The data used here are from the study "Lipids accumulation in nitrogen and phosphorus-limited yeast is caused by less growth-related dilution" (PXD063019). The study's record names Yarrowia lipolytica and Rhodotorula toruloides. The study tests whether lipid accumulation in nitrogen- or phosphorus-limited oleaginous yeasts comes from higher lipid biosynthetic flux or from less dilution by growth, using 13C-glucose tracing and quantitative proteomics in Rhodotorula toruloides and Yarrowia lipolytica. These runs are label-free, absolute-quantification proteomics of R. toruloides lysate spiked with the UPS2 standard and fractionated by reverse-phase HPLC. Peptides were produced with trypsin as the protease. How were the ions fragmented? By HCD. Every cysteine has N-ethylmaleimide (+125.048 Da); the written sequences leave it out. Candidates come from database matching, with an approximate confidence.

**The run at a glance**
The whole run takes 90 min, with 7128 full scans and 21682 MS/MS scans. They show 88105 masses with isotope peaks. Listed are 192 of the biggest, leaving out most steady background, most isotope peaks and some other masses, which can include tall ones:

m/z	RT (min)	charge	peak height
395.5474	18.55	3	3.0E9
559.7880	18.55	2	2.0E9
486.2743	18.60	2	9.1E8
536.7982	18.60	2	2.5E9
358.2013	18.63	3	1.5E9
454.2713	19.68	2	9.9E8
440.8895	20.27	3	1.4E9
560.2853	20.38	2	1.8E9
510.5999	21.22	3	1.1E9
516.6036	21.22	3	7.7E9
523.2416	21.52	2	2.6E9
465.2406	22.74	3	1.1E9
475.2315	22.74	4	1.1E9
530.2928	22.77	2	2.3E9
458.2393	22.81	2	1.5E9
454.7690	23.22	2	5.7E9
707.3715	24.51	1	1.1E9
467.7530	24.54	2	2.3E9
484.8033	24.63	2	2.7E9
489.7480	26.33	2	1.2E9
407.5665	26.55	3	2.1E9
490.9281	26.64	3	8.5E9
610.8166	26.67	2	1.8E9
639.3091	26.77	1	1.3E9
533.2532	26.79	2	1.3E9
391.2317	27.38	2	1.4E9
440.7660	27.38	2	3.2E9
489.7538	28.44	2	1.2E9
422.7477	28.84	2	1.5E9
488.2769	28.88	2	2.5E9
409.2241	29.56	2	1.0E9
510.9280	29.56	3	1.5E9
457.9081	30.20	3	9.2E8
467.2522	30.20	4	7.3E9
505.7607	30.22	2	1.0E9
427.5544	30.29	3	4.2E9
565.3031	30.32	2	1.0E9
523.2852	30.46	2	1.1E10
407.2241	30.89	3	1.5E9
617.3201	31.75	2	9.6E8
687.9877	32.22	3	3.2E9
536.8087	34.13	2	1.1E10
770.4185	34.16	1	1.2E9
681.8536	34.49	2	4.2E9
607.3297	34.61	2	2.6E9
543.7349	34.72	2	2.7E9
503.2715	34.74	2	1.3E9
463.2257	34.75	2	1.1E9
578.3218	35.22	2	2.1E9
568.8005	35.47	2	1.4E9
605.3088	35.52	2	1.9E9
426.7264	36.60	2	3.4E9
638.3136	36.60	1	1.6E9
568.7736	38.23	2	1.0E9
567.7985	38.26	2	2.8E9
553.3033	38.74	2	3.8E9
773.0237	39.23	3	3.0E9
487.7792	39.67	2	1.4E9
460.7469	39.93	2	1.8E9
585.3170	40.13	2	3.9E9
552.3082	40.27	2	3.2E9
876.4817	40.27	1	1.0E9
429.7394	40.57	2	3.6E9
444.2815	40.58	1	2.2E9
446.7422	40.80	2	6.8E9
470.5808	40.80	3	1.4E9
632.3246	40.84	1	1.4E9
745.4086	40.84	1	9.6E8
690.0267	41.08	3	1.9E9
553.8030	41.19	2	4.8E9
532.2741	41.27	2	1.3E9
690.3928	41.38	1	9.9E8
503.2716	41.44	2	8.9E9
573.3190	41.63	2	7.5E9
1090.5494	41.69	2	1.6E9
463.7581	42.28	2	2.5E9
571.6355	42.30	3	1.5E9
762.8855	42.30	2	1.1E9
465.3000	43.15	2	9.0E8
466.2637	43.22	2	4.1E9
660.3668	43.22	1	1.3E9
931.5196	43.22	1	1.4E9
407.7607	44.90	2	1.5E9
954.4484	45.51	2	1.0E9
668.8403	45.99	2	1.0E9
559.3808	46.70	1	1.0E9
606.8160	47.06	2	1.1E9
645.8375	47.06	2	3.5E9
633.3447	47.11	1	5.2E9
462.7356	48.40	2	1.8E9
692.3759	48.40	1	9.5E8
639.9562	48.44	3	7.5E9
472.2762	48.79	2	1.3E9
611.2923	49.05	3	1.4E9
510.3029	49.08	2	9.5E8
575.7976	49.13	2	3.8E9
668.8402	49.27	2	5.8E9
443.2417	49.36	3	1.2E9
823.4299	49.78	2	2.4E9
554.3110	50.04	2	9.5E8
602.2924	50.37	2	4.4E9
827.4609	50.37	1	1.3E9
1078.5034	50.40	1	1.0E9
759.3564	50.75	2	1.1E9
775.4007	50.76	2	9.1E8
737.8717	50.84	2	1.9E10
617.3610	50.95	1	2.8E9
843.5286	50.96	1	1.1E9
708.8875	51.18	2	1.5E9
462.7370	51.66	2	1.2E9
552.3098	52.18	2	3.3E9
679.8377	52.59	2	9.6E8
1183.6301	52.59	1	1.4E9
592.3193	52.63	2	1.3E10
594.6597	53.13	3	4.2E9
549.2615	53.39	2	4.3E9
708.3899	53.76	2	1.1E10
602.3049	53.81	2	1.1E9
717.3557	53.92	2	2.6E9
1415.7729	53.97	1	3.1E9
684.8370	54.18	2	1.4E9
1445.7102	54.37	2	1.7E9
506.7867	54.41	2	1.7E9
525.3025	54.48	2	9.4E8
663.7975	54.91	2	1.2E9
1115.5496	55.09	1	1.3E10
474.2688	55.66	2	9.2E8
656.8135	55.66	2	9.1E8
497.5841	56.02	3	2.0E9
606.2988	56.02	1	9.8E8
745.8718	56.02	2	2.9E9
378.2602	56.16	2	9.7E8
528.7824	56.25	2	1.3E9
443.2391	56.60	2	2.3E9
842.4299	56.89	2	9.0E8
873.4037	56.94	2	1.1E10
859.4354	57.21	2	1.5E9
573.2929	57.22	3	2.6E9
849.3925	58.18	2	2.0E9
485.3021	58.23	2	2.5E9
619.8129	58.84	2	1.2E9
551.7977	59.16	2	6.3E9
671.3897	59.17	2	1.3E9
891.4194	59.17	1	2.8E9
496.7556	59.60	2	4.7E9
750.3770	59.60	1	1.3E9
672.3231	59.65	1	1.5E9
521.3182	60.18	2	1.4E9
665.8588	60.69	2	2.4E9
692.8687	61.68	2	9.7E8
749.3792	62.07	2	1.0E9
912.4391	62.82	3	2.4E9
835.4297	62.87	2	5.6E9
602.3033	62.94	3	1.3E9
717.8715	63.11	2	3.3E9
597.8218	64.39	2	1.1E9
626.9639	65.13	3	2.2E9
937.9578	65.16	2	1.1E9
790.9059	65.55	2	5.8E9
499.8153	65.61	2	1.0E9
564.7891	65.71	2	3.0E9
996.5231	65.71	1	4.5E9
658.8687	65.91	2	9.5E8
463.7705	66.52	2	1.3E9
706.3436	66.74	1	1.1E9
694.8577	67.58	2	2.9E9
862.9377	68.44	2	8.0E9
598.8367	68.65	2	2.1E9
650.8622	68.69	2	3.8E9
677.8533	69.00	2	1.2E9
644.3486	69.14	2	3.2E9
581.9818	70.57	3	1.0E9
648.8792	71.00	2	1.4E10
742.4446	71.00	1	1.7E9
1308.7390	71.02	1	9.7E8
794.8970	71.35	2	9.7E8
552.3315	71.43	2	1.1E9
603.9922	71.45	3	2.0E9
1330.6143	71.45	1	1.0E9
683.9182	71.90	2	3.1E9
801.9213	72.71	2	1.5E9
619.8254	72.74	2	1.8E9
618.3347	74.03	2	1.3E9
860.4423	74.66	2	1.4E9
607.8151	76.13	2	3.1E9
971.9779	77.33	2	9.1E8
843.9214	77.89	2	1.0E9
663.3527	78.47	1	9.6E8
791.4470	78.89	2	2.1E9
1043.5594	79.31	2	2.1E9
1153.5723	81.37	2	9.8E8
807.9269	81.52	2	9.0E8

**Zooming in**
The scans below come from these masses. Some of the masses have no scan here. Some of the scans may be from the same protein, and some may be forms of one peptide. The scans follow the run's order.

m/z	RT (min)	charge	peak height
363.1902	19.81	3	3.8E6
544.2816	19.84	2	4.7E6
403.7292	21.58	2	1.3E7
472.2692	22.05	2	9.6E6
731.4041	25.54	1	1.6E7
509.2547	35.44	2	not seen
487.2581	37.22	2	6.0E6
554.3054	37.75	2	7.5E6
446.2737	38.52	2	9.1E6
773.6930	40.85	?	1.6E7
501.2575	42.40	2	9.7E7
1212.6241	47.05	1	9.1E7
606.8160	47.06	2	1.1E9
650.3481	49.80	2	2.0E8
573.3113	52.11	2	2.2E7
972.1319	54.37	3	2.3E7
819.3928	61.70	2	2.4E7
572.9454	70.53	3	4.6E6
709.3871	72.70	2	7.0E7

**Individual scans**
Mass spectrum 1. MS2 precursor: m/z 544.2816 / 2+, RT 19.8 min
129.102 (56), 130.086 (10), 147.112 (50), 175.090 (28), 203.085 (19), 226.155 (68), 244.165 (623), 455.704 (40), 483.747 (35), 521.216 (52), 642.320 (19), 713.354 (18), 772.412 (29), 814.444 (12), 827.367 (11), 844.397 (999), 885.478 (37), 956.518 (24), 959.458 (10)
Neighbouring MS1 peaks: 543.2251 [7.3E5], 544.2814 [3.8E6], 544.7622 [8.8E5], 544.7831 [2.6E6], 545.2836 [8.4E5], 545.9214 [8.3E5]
Putative IDs:
  MAAGIREDPK | high, 99%
Source protein: Uncharacterized protein (Rt10032_c17g5802, A0A511KPC3)
What each peak is: y1 (147.112), y2 (244.165), y7 (814.444), y8 (885.478), y9 (956.518), b2 (203.085), b8 (844.397), y1-H2O (129.102), y1-NH3 (130.086), y2-H2O (226.155), b8-NH3 (827.367), a2 (175.090)

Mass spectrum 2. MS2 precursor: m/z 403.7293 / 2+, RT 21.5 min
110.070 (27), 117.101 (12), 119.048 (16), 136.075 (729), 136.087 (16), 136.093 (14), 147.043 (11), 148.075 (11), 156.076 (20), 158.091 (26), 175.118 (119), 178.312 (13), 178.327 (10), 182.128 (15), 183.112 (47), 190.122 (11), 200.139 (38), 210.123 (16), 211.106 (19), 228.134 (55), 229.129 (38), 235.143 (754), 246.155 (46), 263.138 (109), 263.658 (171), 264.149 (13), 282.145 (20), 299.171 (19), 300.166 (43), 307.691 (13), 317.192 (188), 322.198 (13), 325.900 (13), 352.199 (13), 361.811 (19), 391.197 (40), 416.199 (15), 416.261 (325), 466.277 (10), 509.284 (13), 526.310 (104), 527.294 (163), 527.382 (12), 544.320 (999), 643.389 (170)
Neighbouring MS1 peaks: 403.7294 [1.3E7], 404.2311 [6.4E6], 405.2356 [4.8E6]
Putative IDs:
  YVQVAAR | high, 99%
Source protein: FGENESH: predicted gene_5.71 protein (FGENESH: predicted gene_5.71, A0A061APW2)
What each peak is: y1 (175.118), y2 (246.155), y3 (317.192), y4 (416.261), y5 (544.320), y6 (643.389), y6^2 (322.198), b2 (263.138), b3 (391.197), y1-NH3 (158.091), y2-NH3 (229.129), y3-NH3 (300.166), y5-NH3 (527.294), y5-NH3^2 (264.149), a2 (235.143), internal VQ-CO (200.139), internal VQ (228.134), internal QVA (299.171), imm. Y (136.075)

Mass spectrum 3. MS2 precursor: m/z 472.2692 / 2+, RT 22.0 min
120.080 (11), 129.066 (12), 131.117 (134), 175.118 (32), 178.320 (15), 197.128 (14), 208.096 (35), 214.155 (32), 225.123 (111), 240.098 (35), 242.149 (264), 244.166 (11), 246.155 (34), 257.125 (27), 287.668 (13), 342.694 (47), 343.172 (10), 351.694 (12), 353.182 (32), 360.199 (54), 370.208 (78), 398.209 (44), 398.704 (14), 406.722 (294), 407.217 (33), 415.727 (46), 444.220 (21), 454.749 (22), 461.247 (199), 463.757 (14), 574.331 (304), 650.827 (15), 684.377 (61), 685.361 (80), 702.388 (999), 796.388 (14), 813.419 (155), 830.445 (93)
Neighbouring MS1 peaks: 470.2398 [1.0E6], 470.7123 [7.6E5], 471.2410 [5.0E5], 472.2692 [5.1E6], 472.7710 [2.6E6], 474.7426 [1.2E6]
Putative IDs:
  IQQLTNAR | high, 99%
Source protein: Alanine--tRNA ligase (FGENESH: predicted gene_2.62, A0A0K3C8S3)
What each peak is: y1 (175.118), y2 (246.155), y3 (360.199), y4 (461.247), y5 (574.331), y5^2 (287.668), y6 (702.388), y6^2 (351.694), y7 (830.445), y7^2 (415.727), b2 (242.149), b3 (370.208), y3-NH3 (343.172), y4-NH3 (444.220), y6-H2O (684.377), y6-NH3 (685.361), y6-H2O^2 (342.694), y7-NH3 (813.419), y7-H2O^2 (406.722), y7-NH3^2 (407.217), b2-NH3 (225.123), b3-NH3 (353.182), a2 (214.155), p-NH3^2 (463.757), internal QQ (257.125)

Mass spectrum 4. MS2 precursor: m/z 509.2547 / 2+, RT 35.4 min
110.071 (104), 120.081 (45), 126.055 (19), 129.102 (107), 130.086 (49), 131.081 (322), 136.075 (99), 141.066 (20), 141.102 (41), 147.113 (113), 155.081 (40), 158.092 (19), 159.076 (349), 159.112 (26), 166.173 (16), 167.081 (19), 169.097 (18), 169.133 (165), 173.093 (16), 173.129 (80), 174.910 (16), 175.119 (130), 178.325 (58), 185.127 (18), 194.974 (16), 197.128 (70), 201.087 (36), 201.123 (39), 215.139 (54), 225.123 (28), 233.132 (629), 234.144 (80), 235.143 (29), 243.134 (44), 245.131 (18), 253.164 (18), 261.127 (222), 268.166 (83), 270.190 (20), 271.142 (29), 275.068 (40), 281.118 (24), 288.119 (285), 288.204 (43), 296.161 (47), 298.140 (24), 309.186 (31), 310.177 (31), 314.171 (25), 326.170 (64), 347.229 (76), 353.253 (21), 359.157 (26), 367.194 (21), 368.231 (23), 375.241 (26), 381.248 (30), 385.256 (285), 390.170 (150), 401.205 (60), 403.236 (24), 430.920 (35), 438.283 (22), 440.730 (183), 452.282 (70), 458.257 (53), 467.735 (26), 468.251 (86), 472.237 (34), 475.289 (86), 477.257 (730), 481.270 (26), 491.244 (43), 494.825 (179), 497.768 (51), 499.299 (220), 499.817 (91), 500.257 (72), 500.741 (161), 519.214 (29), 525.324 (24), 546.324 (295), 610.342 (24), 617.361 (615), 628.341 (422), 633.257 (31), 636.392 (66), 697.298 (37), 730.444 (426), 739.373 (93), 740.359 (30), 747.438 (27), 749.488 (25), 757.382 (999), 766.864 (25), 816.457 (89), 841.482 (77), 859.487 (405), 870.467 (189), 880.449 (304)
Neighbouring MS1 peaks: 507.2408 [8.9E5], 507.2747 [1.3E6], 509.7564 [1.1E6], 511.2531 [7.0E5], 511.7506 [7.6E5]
Putative IDs:
  M(ox)LEENPLR | high, 99%
Source protein: Protein DOM34 homolog (FGENESH: predicted gene_9.359, A0A0K3CKD3)
What each peak is: y1 (175.119), y2 (288.204), y3 (385.256), y4 (499.299), y5 (628.341), y6 (757.382), y7 (870.467), b2 (261.127), b3 (390.170), b4 (519.214), b5 (633.257), y1-NH3 (158.092), y3-NH3 (368.231), y6-H2O (739.373), y6-NH3 (740.359), b2-CH4SO (197.128), b3-CH4SO (326.170), a2 (233.132), p-CH4SO^2 (477.257), p-NH3^2 (500.741)
Probable second peptide in the scan: SAELAAQLSK, charge 2, m/z 509.28; its peaks: y1 (147.113), b2 (159.076), y2 (234.144), b3 (288.119), y3 (347.229), b4 (401.205), b5 (472.237), y4 (475.289), y5 (546.324), y6 (617.361), y7 (730.444), y8 (859.487)

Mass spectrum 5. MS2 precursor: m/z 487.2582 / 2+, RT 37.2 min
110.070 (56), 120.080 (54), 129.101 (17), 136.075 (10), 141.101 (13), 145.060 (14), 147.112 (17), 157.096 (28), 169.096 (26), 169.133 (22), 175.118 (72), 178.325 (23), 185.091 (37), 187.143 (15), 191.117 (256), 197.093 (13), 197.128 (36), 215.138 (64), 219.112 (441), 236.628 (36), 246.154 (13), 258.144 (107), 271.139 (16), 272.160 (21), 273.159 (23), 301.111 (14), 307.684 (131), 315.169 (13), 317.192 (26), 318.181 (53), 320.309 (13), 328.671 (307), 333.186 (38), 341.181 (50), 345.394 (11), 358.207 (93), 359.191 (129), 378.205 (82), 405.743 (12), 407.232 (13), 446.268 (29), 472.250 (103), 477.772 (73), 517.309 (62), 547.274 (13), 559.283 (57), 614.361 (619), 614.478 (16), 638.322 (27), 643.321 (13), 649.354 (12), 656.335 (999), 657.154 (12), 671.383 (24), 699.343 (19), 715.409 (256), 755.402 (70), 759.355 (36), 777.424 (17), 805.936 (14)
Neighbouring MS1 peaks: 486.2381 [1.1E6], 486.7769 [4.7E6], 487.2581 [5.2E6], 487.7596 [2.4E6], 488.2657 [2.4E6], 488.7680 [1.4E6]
Putative IDs:
  AFVPSPAER | high, 98%
Source protein: Protein GET1 (FGENESH: predicted gene_3.239, A0A0K3CBB8)
What each peak is: y1 (175.118), y4 (472.250), y4^2 (236.628), y5 (559.283), y6 (656.335), y6^2 (328.671), y7 (755.402), y7^2 (378.205), b2 (219.112), b3 (318.181), y5-H2O^2 (271.139), y6-H2O (638.322), a2 (191.117), internal PA-CO (141.101), internal PS-CO (157.096), internal PA (169.096), internal VP-CO (169.133), internal PS (185.091), internal VP (197.128), imm. F (120.080)

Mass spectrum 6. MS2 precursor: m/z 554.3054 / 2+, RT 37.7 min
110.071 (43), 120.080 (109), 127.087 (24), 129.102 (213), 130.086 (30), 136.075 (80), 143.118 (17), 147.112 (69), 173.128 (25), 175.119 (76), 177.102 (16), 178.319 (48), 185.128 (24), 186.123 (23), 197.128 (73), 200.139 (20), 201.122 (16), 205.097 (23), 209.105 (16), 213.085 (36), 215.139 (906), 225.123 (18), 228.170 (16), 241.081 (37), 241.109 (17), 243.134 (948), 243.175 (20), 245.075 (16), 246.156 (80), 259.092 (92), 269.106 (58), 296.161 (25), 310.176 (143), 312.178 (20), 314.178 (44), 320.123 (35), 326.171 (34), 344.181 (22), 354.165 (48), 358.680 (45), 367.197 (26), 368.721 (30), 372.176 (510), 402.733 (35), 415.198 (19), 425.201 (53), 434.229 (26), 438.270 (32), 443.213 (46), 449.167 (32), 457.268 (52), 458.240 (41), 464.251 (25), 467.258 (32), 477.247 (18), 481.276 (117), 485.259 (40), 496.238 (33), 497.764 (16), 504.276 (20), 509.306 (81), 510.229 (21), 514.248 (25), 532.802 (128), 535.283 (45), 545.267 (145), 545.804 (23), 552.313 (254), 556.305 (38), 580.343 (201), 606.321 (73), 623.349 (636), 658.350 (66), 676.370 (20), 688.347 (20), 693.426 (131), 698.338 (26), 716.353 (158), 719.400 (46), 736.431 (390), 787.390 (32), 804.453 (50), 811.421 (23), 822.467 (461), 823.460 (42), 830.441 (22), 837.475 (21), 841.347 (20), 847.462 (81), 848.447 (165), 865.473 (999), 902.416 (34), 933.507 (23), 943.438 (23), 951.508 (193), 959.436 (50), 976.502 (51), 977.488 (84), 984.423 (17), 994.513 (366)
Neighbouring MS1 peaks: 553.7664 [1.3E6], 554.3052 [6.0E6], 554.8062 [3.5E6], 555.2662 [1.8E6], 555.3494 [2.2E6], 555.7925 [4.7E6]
Putative IDs: not identified

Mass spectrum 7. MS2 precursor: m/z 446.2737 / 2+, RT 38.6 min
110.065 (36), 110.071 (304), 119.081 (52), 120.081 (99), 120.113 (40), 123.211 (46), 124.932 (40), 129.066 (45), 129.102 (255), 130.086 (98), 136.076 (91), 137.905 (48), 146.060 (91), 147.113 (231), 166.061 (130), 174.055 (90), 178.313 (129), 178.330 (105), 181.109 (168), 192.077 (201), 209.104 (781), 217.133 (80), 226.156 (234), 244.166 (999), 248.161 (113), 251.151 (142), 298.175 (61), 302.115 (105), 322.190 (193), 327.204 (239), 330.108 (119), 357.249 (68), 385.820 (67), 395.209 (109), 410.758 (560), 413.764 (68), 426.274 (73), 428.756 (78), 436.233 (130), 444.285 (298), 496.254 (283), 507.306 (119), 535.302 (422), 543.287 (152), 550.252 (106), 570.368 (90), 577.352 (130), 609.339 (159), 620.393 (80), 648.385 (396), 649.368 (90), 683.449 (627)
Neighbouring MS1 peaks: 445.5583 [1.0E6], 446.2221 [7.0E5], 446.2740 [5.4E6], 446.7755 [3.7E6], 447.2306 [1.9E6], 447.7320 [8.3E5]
Putative IDs:
  AHLNVLPK | high, 99%
Source protein: Alanine--tRNA ligase (FGENESH: predicted gene_2.62, A0A0K3C8S3)
What each peak is: y1 (147.113), y2 (244.166), y3 (357.249), y5 (570.368), y6 (683.449), y7^2 (410.758), b2 (209.104), b3 (322.190), b4 (436.233), b5 (535.302), b6 (648.385), y1-H2O (129.102), y1-NH3 (130.086), y2-H2O (226.156), a2 (181.109), a5 (507.306), a6 (620.393), internal HL (251.151), internal LNV (327.204), imm. H (110.071)

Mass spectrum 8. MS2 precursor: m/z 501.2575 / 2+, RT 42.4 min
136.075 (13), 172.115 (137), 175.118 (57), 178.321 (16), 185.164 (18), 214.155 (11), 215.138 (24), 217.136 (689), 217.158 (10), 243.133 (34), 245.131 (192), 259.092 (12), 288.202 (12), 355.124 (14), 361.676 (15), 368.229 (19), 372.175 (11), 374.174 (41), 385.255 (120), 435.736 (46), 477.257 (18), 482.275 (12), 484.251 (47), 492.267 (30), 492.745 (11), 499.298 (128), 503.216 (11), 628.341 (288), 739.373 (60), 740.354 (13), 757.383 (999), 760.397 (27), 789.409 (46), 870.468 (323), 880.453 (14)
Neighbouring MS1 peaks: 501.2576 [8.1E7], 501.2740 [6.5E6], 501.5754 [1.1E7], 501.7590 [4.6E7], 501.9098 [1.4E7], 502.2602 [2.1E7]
Relative to scan 4, the neutral mass is about 15.99 Da lighter. Recurring here: that scan's y1, y2, y3, y4, y5, y6 and y7. Moved by the same mass: that scan's b2 to 245.131, b3 to 374.174, b4 to 503.216.
Putative IDs:
  MLEENPLR | high, 99%
Source protein: Protein DOM34 homolog (FGENESH: predicted gene_9.359, A0A0K3CKD3)
What each peak is: y1 (175.118), y2 (288.202), y3 (385.255), y4 (499.298), y5 (628.341), y6 (757.383), y7 (870.468), y7^2 (435.736), b2 (245.131), b3 (374.174), b4 (503.216), y3-NH3 (368.229), y4-NH3 (482.275), y6-H2O (739.373), y6-NH3 (740.354), a2 (217.136), p-NH3^2 (492.745), internal LE-CO (215.138), internal LE (243.133), internal EE (259.092), internal LEE (372.175)

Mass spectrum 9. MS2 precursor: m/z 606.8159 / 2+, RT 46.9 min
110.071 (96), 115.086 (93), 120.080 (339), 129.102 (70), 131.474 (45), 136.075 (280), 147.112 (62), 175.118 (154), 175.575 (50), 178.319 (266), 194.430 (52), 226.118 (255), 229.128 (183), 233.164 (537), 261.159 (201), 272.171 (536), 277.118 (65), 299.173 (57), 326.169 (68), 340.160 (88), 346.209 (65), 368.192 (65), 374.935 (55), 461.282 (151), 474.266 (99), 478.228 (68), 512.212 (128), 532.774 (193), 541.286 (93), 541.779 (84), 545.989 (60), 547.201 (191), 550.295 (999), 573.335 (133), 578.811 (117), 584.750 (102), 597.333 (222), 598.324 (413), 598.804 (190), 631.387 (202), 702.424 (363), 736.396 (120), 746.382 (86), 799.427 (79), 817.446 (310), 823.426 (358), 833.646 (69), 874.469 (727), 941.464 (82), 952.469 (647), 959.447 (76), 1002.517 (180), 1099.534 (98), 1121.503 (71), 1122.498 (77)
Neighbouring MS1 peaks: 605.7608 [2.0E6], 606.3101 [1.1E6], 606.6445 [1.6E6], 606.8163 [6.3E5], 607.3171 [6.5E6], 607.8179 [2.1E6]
Putative IDs:
  LFESYVQQAK | high, 99%
Source protein: Alanine--tRNA ligase (FGENESH: predicted gene_2.62, A0A0K3C8S3)
What each peak is: y1 (147.112), y3 (346.209), y4 (474.266), y5 (573.335), y6 (736.396), y7 (823.426), y8 (952.469), y9 (1099.534), b2 (261.159), y1-H2O (129.102), a2 (233.164), internal SYVQ (478.228), imm. F (120.080), imm. Y (136.075)

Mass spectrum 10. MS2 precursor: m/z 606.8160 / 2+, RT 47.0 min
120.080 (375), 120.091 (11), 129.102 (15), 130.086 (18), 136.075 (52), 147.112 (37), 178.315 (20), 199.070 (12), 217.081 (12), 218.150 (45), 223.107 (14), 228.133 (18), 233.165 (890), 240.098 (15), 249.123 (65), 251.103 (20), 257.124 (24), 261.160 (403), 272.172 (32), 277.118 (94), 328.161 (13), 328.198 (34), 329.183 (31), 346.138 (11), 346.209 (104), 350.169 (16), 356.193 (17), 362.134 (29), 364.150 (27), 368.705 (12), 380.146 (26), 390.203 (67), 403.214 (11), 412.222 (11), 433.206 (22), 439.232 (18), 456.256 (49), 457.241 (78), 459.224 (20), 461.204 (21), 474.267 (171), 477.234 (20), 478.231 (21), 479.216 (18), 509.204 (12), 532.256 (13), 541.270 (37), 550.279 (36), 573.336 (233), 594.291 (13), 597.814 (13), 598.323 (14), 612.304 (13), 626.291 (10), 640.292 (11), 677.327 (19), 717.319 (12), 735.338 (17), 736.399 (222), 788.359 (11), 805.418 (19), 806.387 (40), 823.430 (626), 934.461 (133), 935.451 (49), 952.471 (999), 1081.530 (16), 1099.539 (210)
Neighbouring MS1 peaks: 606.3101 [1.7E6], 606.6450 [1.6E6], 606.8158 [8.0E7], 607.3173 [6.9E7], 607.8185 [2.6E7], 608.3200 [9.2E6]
Same precursor as scan 9 and at about the same time. Recurring here: that scan's y1, y3, y4, y5, y6, y7, y8 and y9.
Putative IDs:
  LFESYVQQAK | high, 99%
Source protein: Alanine--tRNA ligase (FGENESH: predicted gene_2.62, A0A0K3C8S3)
What each peak is: y1 (147.112), y2 (218.150), y3 (346.209), y4 (474.267), y5 (573.336), y6 (736.399), y6^2 (368.705), y7 (823.430), y7^2 (412.222), y8 (952.471), y9 (1099.539), y9^2 (550.279), b2 (261.160), b3 (390.203), b4 (477.234), b5 (640.292), y1-H2O (129.102), y1-NH3 (130.086), y3-H2O (328.198), y3-NH3 (329.183), y4-H2O (456.256), y4-NH3 (457.241), y7-H2O (805.418), y7-H2O^2 (403.214), y8-H2O (934.461), y8-NH3 (935.451), y9-H2O (1081.530), y9-H2O^2 (541.270), b4-H2O (459.224), a2 (233.165), a5 (612.304), p-H2O^2 (597.814), internal ES-H2O (199.070), internal ES (217.081), internal SY-CO (223.107), internal VQ (228.133), internal FE-CO (249.123), internal SY (251.103), internal QQ (257.124), internal FE (277.118), internal QQA (328.161), internal FES-H2O (346.138), internal SYV (350.169), internal VQQ (356.193), internal ESY-H2O (362.134), internal FES (364.150), internal ESY (380.146), internal SYVQ (478.231), internal ESYV (479.216), imm. F (120.080), imm. Y (136.075)

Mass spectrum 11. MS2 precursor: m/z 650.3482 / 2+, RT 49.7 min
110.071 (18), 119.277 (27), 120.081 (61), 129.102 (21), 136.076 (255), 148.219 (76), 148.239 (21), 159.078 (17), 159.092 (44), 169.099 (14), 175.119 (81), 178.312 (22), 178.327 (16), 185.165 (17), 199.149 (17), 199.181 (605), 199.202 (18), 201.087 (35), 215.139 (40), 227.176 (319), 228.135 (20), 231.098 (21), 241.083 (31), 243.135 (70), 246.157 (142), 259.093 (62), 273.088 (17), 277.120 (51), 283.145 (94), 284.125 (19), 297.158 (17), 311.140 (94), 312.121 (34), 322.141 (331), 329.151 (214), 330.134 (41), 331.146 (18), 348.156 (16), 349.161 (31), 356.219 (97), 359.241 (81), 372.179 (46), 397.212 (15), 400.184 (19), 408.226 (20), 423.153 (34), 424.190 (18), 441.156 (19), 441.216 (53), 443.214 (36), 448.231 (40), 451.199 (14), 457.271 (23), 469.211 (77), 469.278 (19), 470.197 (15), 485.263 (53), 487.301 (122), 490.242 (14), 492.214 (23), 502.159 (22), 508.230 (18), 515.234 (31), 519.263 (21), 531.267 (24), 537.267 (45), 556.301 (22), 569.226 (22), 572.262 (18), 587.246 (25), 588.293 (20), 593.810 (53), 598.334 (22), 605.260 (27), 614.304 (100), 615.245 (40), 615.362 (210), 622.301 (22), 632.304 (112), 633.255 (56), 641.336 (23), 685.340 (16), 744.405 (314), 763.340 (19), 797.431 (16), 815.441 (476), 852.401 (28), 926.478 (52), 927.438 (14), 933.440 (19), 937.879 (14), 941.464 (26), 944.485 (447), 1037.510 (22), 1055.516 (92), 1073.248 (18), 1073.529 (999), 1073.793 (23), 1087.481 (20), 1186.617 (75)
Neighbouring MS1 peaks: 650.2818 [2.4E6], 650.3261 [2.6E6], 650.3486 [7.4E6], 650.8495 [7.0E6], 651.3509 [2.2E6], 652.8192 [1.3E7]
Putative IDs:
  LLEEAEQQLAR | high, 99%
Source protein: BY PROTMAP: gi|647403223|emb|CDR49365.1| RHTO0S26e00276g1_1 [Rhodosporidium toruloides] (FGENESH: predicted gene_4.141, A0A0K3C9R7)
What each peak is: y1 (175.119), y2 (246.157), y3 (359.241), y4 (487.301), y5 (615.362), y6 (744.405), y7 (815.441), y7^2 (408.226), y8 (944.485), y9 (1073.529), y9^2 (537.267), y10 (1186.617), y10^2 (593.810), b2 (227.176), b3 (356.219), b4 (485.263), b5 (556.301), b6 (685.340), b8 (941.464), y5-NH3 (598.334), y7-H2O (797.431), y8-H2O (926.478), y9-H2O (1055.516), b9-NH3 (1037.510), a2 (199.181), a4 (457.271), internal EA (201.087), internal LE-CO (215.139), internal EE-CO (231.098), internal EE-H2O (241.083), internal LE (243.135), internal EE (259.093), internal EEA-H2O (312.121), internal EEA (330.134), internal LEE (372.179), internal LEEA (443.214)

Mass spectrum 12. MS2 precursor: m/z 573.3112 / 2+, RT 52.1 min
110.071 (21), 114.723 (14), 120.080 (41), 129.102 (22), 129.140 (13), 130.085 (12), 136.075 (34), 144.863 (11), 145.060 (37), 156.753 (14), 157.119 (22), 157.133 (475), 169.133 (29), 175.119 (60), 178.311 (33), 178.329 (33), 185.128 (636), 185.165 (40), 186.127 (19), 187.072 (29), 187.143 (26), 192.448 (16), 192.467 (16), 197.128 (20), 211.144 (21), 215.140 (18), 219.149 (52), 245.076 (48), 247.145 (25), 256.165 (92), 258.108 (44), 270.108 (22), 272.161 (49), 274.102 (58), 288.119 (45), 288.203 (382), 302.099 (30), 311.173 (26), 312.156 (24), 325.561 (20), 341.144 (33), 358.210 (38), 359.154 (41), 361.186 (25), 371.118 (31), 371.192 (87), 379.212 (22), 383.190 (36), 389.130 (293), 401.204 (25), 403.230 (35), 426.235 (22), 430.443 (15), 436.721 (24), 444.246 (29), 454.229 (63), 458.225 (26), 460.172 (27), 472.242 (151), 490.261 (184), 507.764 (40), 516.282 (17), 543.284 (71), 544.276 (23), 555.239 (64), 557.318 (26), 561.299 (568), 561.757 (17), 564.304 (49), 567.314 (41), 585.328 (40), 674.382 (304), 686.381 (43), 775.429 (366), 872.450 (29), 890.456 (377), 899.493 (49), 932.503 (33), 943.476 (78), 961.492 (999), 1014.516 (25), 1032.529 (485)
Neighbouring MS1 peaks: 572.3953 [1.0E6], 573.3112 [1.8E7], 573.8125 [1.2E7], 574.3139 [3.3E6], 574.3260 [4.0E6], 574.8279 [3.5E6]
Putative IDs:
  IAADTLASDLR | high, 99%
Source protein: PIN domain-like protein (AAT19DRAFT_11868, A0A2S9ZVR1)
What each peak is: y1 (175.119), y2 (288.203), y3 (403.230), y4 (490.261), y5 (561.299), y6 (674.382), y7 (775.429), y8 (890.456), y9 (961.492), y10 (1032.529), b2 (185.128), b3 (256.165), b4 (371.192), b5 (472.242), b6 (585.328), y5-H2O (543.284), y5-NH3 (544.276), y7-H2O^2 (379.212), y8-H2O (872.450), y9-H2O (943.476), y10-H2O (1014.516), y10-H2O^2 (507.764), b5-H2O (454.229), b6-H2O (567.314), a2 (157.133), a5 (444.246), p-H2O^2 (564.304), internal AD (187.072), internal TL-CO (187.143), internal TL-H2O (197.128), internal TL (215.140), internal AAD (258.108), internal ADT-H2O (270.108), internal LAS (272.161), internal ASD (274.102), internal ADT (288.119), internal AADT (359.154), internal ADTL (401.204)

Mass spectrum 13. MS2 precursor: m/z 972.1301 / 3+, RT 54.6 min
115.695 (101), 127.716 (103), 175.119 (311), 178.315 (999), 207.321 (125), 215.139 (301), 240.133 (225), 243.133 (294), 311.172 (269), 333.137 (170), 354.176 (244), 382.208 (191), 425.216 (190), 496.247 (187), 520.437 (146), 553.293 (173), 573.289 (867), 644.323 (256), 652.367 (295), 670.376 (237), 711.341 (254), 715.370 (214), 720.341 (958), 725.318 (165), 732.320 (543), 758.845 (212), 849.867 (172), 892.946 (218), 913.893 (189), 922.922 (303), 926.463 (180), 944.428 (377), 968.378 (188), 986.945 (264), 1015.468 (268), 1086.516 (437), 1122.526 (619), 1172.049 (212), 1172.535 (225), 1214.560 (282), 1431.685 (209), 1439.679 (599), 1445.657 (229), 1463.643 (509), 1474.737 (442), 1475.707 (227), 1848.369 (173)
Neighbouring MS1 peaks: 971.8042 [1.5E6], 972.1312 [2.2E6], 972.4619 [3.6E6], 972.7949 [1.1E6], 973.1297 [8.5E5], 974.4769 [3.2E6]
Putative IDs: unassigned

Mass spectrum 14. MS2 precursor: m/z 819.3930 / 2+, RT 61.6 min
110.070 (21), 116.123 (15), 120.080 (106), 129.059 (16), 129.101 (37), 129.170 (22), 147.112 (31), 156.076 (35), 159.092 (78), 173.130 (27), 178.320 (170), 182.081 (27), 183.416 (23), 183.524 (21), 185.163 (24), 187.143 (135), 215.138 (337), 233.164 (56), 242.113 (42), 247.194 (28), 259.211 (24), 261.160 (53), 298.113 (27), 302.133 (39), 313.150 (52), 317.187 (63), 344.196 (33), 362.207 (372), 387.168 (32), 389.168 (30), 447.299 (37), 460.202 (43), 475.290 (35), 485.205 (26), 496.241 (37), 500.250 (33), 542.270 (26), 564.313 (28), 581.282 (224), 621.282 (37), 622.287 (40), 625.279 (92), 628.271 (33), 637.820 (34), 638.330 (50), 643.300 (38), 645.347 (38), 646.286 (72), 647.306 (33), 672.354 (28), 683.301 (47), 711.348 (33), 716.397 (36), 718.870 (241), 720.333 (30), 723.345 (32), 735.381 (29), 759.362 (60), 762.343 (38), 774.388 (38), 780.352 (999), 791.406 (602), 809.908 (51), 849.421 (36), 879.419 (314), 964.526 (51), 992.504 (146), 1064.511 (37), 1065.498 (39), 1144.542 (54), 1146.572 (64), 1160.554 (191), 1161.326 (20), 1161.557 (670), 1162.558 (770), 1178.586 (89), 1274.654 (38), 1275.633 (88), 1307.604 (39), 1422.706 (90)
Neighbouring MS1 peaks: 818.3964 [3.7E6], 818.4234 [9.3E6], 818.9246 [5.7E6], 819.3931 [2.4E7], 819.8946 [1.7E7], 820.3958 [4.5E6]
Putative IDs:
  ASTAEWIVPPTAEQ(deam)H | fairly high, 95%
Source protein: FGENESH: predicted gene_5.71 protein (FGENESH: predicted gene_5.71, A0A061APW2)
What each peak is: y1 (156.076), y4 (485.205), y6 (683.301), y7 (780.352), y8 (879.419), y9 (992.504), y10 (1178.586), y11 (1307.604), b5 (460.202), b6 (646.286), b7 (759.362), y7-H2O (762.343), y10-H2O (1160.554), y10-NH3 (1161.557), y10-NH3^2 (581.282), b3-H2O (242.113), b4-H2O (313.150), b6-H2O (628.271), internal TAE (302.133), internal AEW (387.168), internal STAE (389.168), internal PPTAE (496.241), internal AEWI (500.250), internal PPTAEQ(deam) (625.279), imm. H (110.070), imm. W (159.092), y10-NH3 isotope (1162.558)

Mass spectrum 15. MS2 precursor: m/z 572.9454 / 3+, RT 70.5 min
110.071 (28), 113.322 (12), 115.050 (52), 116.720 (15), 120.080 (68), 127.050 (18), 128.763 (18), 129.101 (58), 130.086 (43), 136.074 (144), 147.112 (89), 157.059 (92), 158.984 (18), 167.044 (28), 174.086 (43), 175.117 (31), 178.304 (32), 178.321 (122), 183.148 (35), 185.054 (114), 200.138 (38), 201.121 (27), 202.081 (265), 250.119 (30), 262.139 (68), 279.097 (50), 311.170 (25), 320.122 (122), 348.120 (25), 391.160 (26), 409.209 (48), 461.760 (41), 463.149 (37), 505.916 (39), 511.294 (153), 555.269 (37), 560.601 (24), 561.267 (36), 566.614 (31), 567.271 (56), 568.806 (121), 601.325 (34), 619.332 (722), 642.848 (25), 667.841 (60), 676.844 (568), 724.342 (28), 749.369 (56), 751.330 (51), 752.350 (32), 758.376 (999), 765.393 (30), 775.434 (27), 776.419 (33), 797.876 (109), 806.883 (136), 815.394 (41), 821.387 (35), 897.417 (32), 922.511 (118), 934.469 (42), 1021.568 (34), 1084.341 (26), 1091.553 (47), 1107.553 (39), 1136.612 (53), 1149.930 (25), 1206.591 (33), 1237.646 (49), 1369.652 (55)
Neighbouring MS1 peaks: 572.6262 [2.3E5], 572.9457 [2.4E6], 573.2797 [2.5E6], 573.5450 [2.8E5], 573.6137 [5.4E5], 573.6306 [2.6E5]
Putative IDs:
  SNYDTDVFRPLFDK | high, 99%
Source protein: Alanine--tRNA ligase (FGENESH: predicted gene_2.62, A0A0K3C8S3)
What each peak is: y1 (147.112), y2 (262.139), y3 (409.209), y6 (775.434), y7 (922.511), y7^2 (461.760), y8 (1021.568), y8^2 (511.294), y9 (1136.612), y9^2 (568.806), y10 (1237.646), y10^2 (619.332), y11^2 (676.844), y12^2 (758.376), y12^3 (505.916), y13^2 (815.394), b2 (202.081), y1-H2O (129.101), y1-NH3 (130.086), y5-H2O (601.325), y11-H2O^2 (667.841), y12-H2O^2 (749.369), y13-NH3^2 (806.883), b2-NH3 (185.054), b3-NH3 (348.120), b4-NH3 (463.149), a2 (174.086), p-NH3^3 (567.271), internal YD (279.097), imm. F (120.080), imm. Y (136.074)

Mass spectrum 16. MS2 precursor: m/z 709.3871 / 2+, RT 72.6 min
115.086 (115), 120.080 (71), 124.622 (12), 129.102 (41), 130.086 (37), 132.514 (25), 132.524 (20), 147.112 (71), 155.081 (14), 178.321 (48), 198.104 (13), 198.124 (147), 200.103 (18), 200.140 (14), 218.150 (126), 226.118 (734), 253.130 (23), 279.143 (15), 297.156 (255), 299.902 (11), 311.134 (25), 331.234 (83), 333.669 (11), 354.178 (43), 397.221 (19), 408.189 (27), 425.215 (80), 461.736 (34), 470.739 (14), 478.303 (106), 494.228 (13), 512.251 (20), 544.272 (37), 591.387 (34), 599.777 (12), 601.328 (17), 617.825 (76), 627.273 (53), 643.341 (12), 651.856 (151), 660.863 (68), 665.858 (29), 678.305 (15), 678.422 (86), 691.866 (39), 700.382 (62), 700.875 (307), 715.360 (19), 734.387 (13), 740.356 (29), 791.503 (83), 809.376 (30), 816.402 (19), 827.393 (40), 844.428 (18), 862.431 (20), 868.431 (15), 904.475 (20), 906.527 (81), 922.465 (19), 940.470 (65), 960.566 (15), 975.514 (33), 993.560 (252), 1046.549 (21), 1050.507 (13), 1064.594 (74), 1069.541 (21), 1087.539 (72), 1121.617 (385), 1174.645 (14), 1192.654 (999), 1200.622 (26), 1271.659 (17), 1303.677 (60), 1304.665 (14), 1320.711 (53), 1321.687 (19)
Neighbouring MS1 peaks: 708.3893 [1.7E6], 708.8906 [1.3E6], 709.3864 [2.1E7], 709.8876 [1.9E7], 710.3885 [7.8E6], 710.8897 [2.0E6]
Putative IDs:
  PQAGASDLSLFLAK | high, 99%
Source protein: BY PROTMAP: gi|647403223|emb|CDR49365.1| RHTO0S26e00276g1_1 [Rhodosporidium toruloides] (FGENESH: predicted gene_4.141, A0A0K3C9R7)
What each peak is: y1 (147.112), y2 (218.150), y3 (331.234), y4 (478.303), y5 (591.387), y6 (678.422), y7 (791.503), y8 (906.527), y9 (993.560), y10 (1064.594), y11 (1121.617), y12 (1192.654), y13 (1320.711), y13^2 (660.863), b2 (226.118), b3 (297.156), b4 (354.178), b5 (425.215), b6 (512.251), b7 (627.273), b8 (740.356), b9 (827.393), b10 (940.470), b11 (1087.539), b12 (1200.622), b13 (1271.659), y1-H2O (129.102), y1-NH3 (130.086), y2-H2O (200.140), y12-H2O (1174.645), y13-NH3 (1303.677), y13-H2O^2 (651.856), b3-H2O (279.143), b5-NH3 (408.189), b6-H2O (494.228), b9-H2O (809.376), b10-H2O (922.465), b11-H2O (1069.541), a2 (198.124), a5 (397.221), p-H2O^2 (700.382), p-NH3^2 (700.875), internal QA (200.103), imm. F (120.080)

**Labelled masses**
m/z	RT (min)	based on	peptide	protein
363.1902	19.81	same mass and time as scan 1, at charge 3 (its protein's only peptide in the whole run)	MAAGIREDPK	Uncharacterized protein (A0A511KPC3) (rests on one peptide)
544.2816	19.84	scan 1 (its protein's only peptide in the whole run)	MAAGIREDPK	Uncharacterized protein (A0A511KPC3) (rests on one peptide)
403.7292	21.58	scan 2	YVQVAAR	FGENESH: predicted gene_5.71 protein (A0A061APW2)
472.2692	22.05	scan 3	IQQLTNAR	Alanine--tRNA ligase (A0A0K3C8S3)
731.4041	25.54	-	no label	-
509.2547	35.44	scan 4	M(ox)LEENPLR	Protein DOM34 homolog (A0A0K3CKD3)
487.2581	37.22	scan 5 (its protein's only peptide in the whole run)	AFVPSPAER	Protein GET1 (A0A0K3CBB8) (rests on one peptide)
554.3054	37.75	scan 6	no label	-
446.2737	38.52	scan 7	AHLNVLPK	Alanine--tRNA ligase (A0A0K3C8S3)
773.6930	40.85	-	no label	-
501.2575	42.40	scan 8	MLEENPLR	Protein DOM34 homolog (A0A0K3CKD3)
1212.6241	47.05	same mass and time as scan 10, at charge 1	LFESYVQQAK	Alanine--tRNA ligase (A0A0K3C8S3)
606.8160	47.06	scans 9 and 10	LFESYVQQAK	Alanine--tRNA ligase (A0A0K3C8S3)
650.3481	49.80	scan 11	LLEEAEQQLAR	BY PROTMAP: gi|647403223|emb|CDR49365.1| RHTO0S26e00276g1_1 [Rhodosporidium toruloides] (A0A0K3C9R7)
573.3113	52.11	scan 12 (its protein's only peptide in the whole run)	IAADTLASDLR	PIN domain-like protein (A0A2S9ZVR1) (rests on one peptide)
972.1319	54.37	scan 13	no label	-
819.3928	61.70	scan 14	ASTAEWIVPPTAEQ(deam)H	FGENESH: predicted gene_5.71 protein (A0A061APW2)
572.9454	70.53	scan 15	SNYDTDVFRPLFDK	Alanine--tRNA ligase (A0A0K3C8S3)
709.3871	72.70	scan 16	PQAGASDLSLFLAK	BY PROTMAP: gi|647403223|emb|CDR49365.1| RHTO0S26e00276g1_1 [Rhodosporidium toruloides] (A0A0K3C9R7)

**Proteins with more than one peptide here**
- Scans 2 and 14: 2 peptides of FGENESH: predicted gene_5.71 protein (FGENESH: predicted gene_5.71, A0A061APW2). These scans cover residues 12-18 and 50-64 of its 64 residues.
- Scans 3, 7, 9, 10 and 15: 4 peptides of Alanine--tRNA ligase (FGENESH: predicted gene_2.62, A0A0K3C8S3). These scans cover residues 261-282, 398-407 and 895-902 of its 957 residues.
- Scans 11 and 16: 2 peptides of BY PROTMAP: gi|647403223|emb|CDR49365.1| RHTO0S26e00276g1_1 [Rhodosporidium toruloides] (FGENESH: predicted gene_4.141, A0A0K3C9R7). These scans cover residues 151-164 and 266-276 of its 880 residues.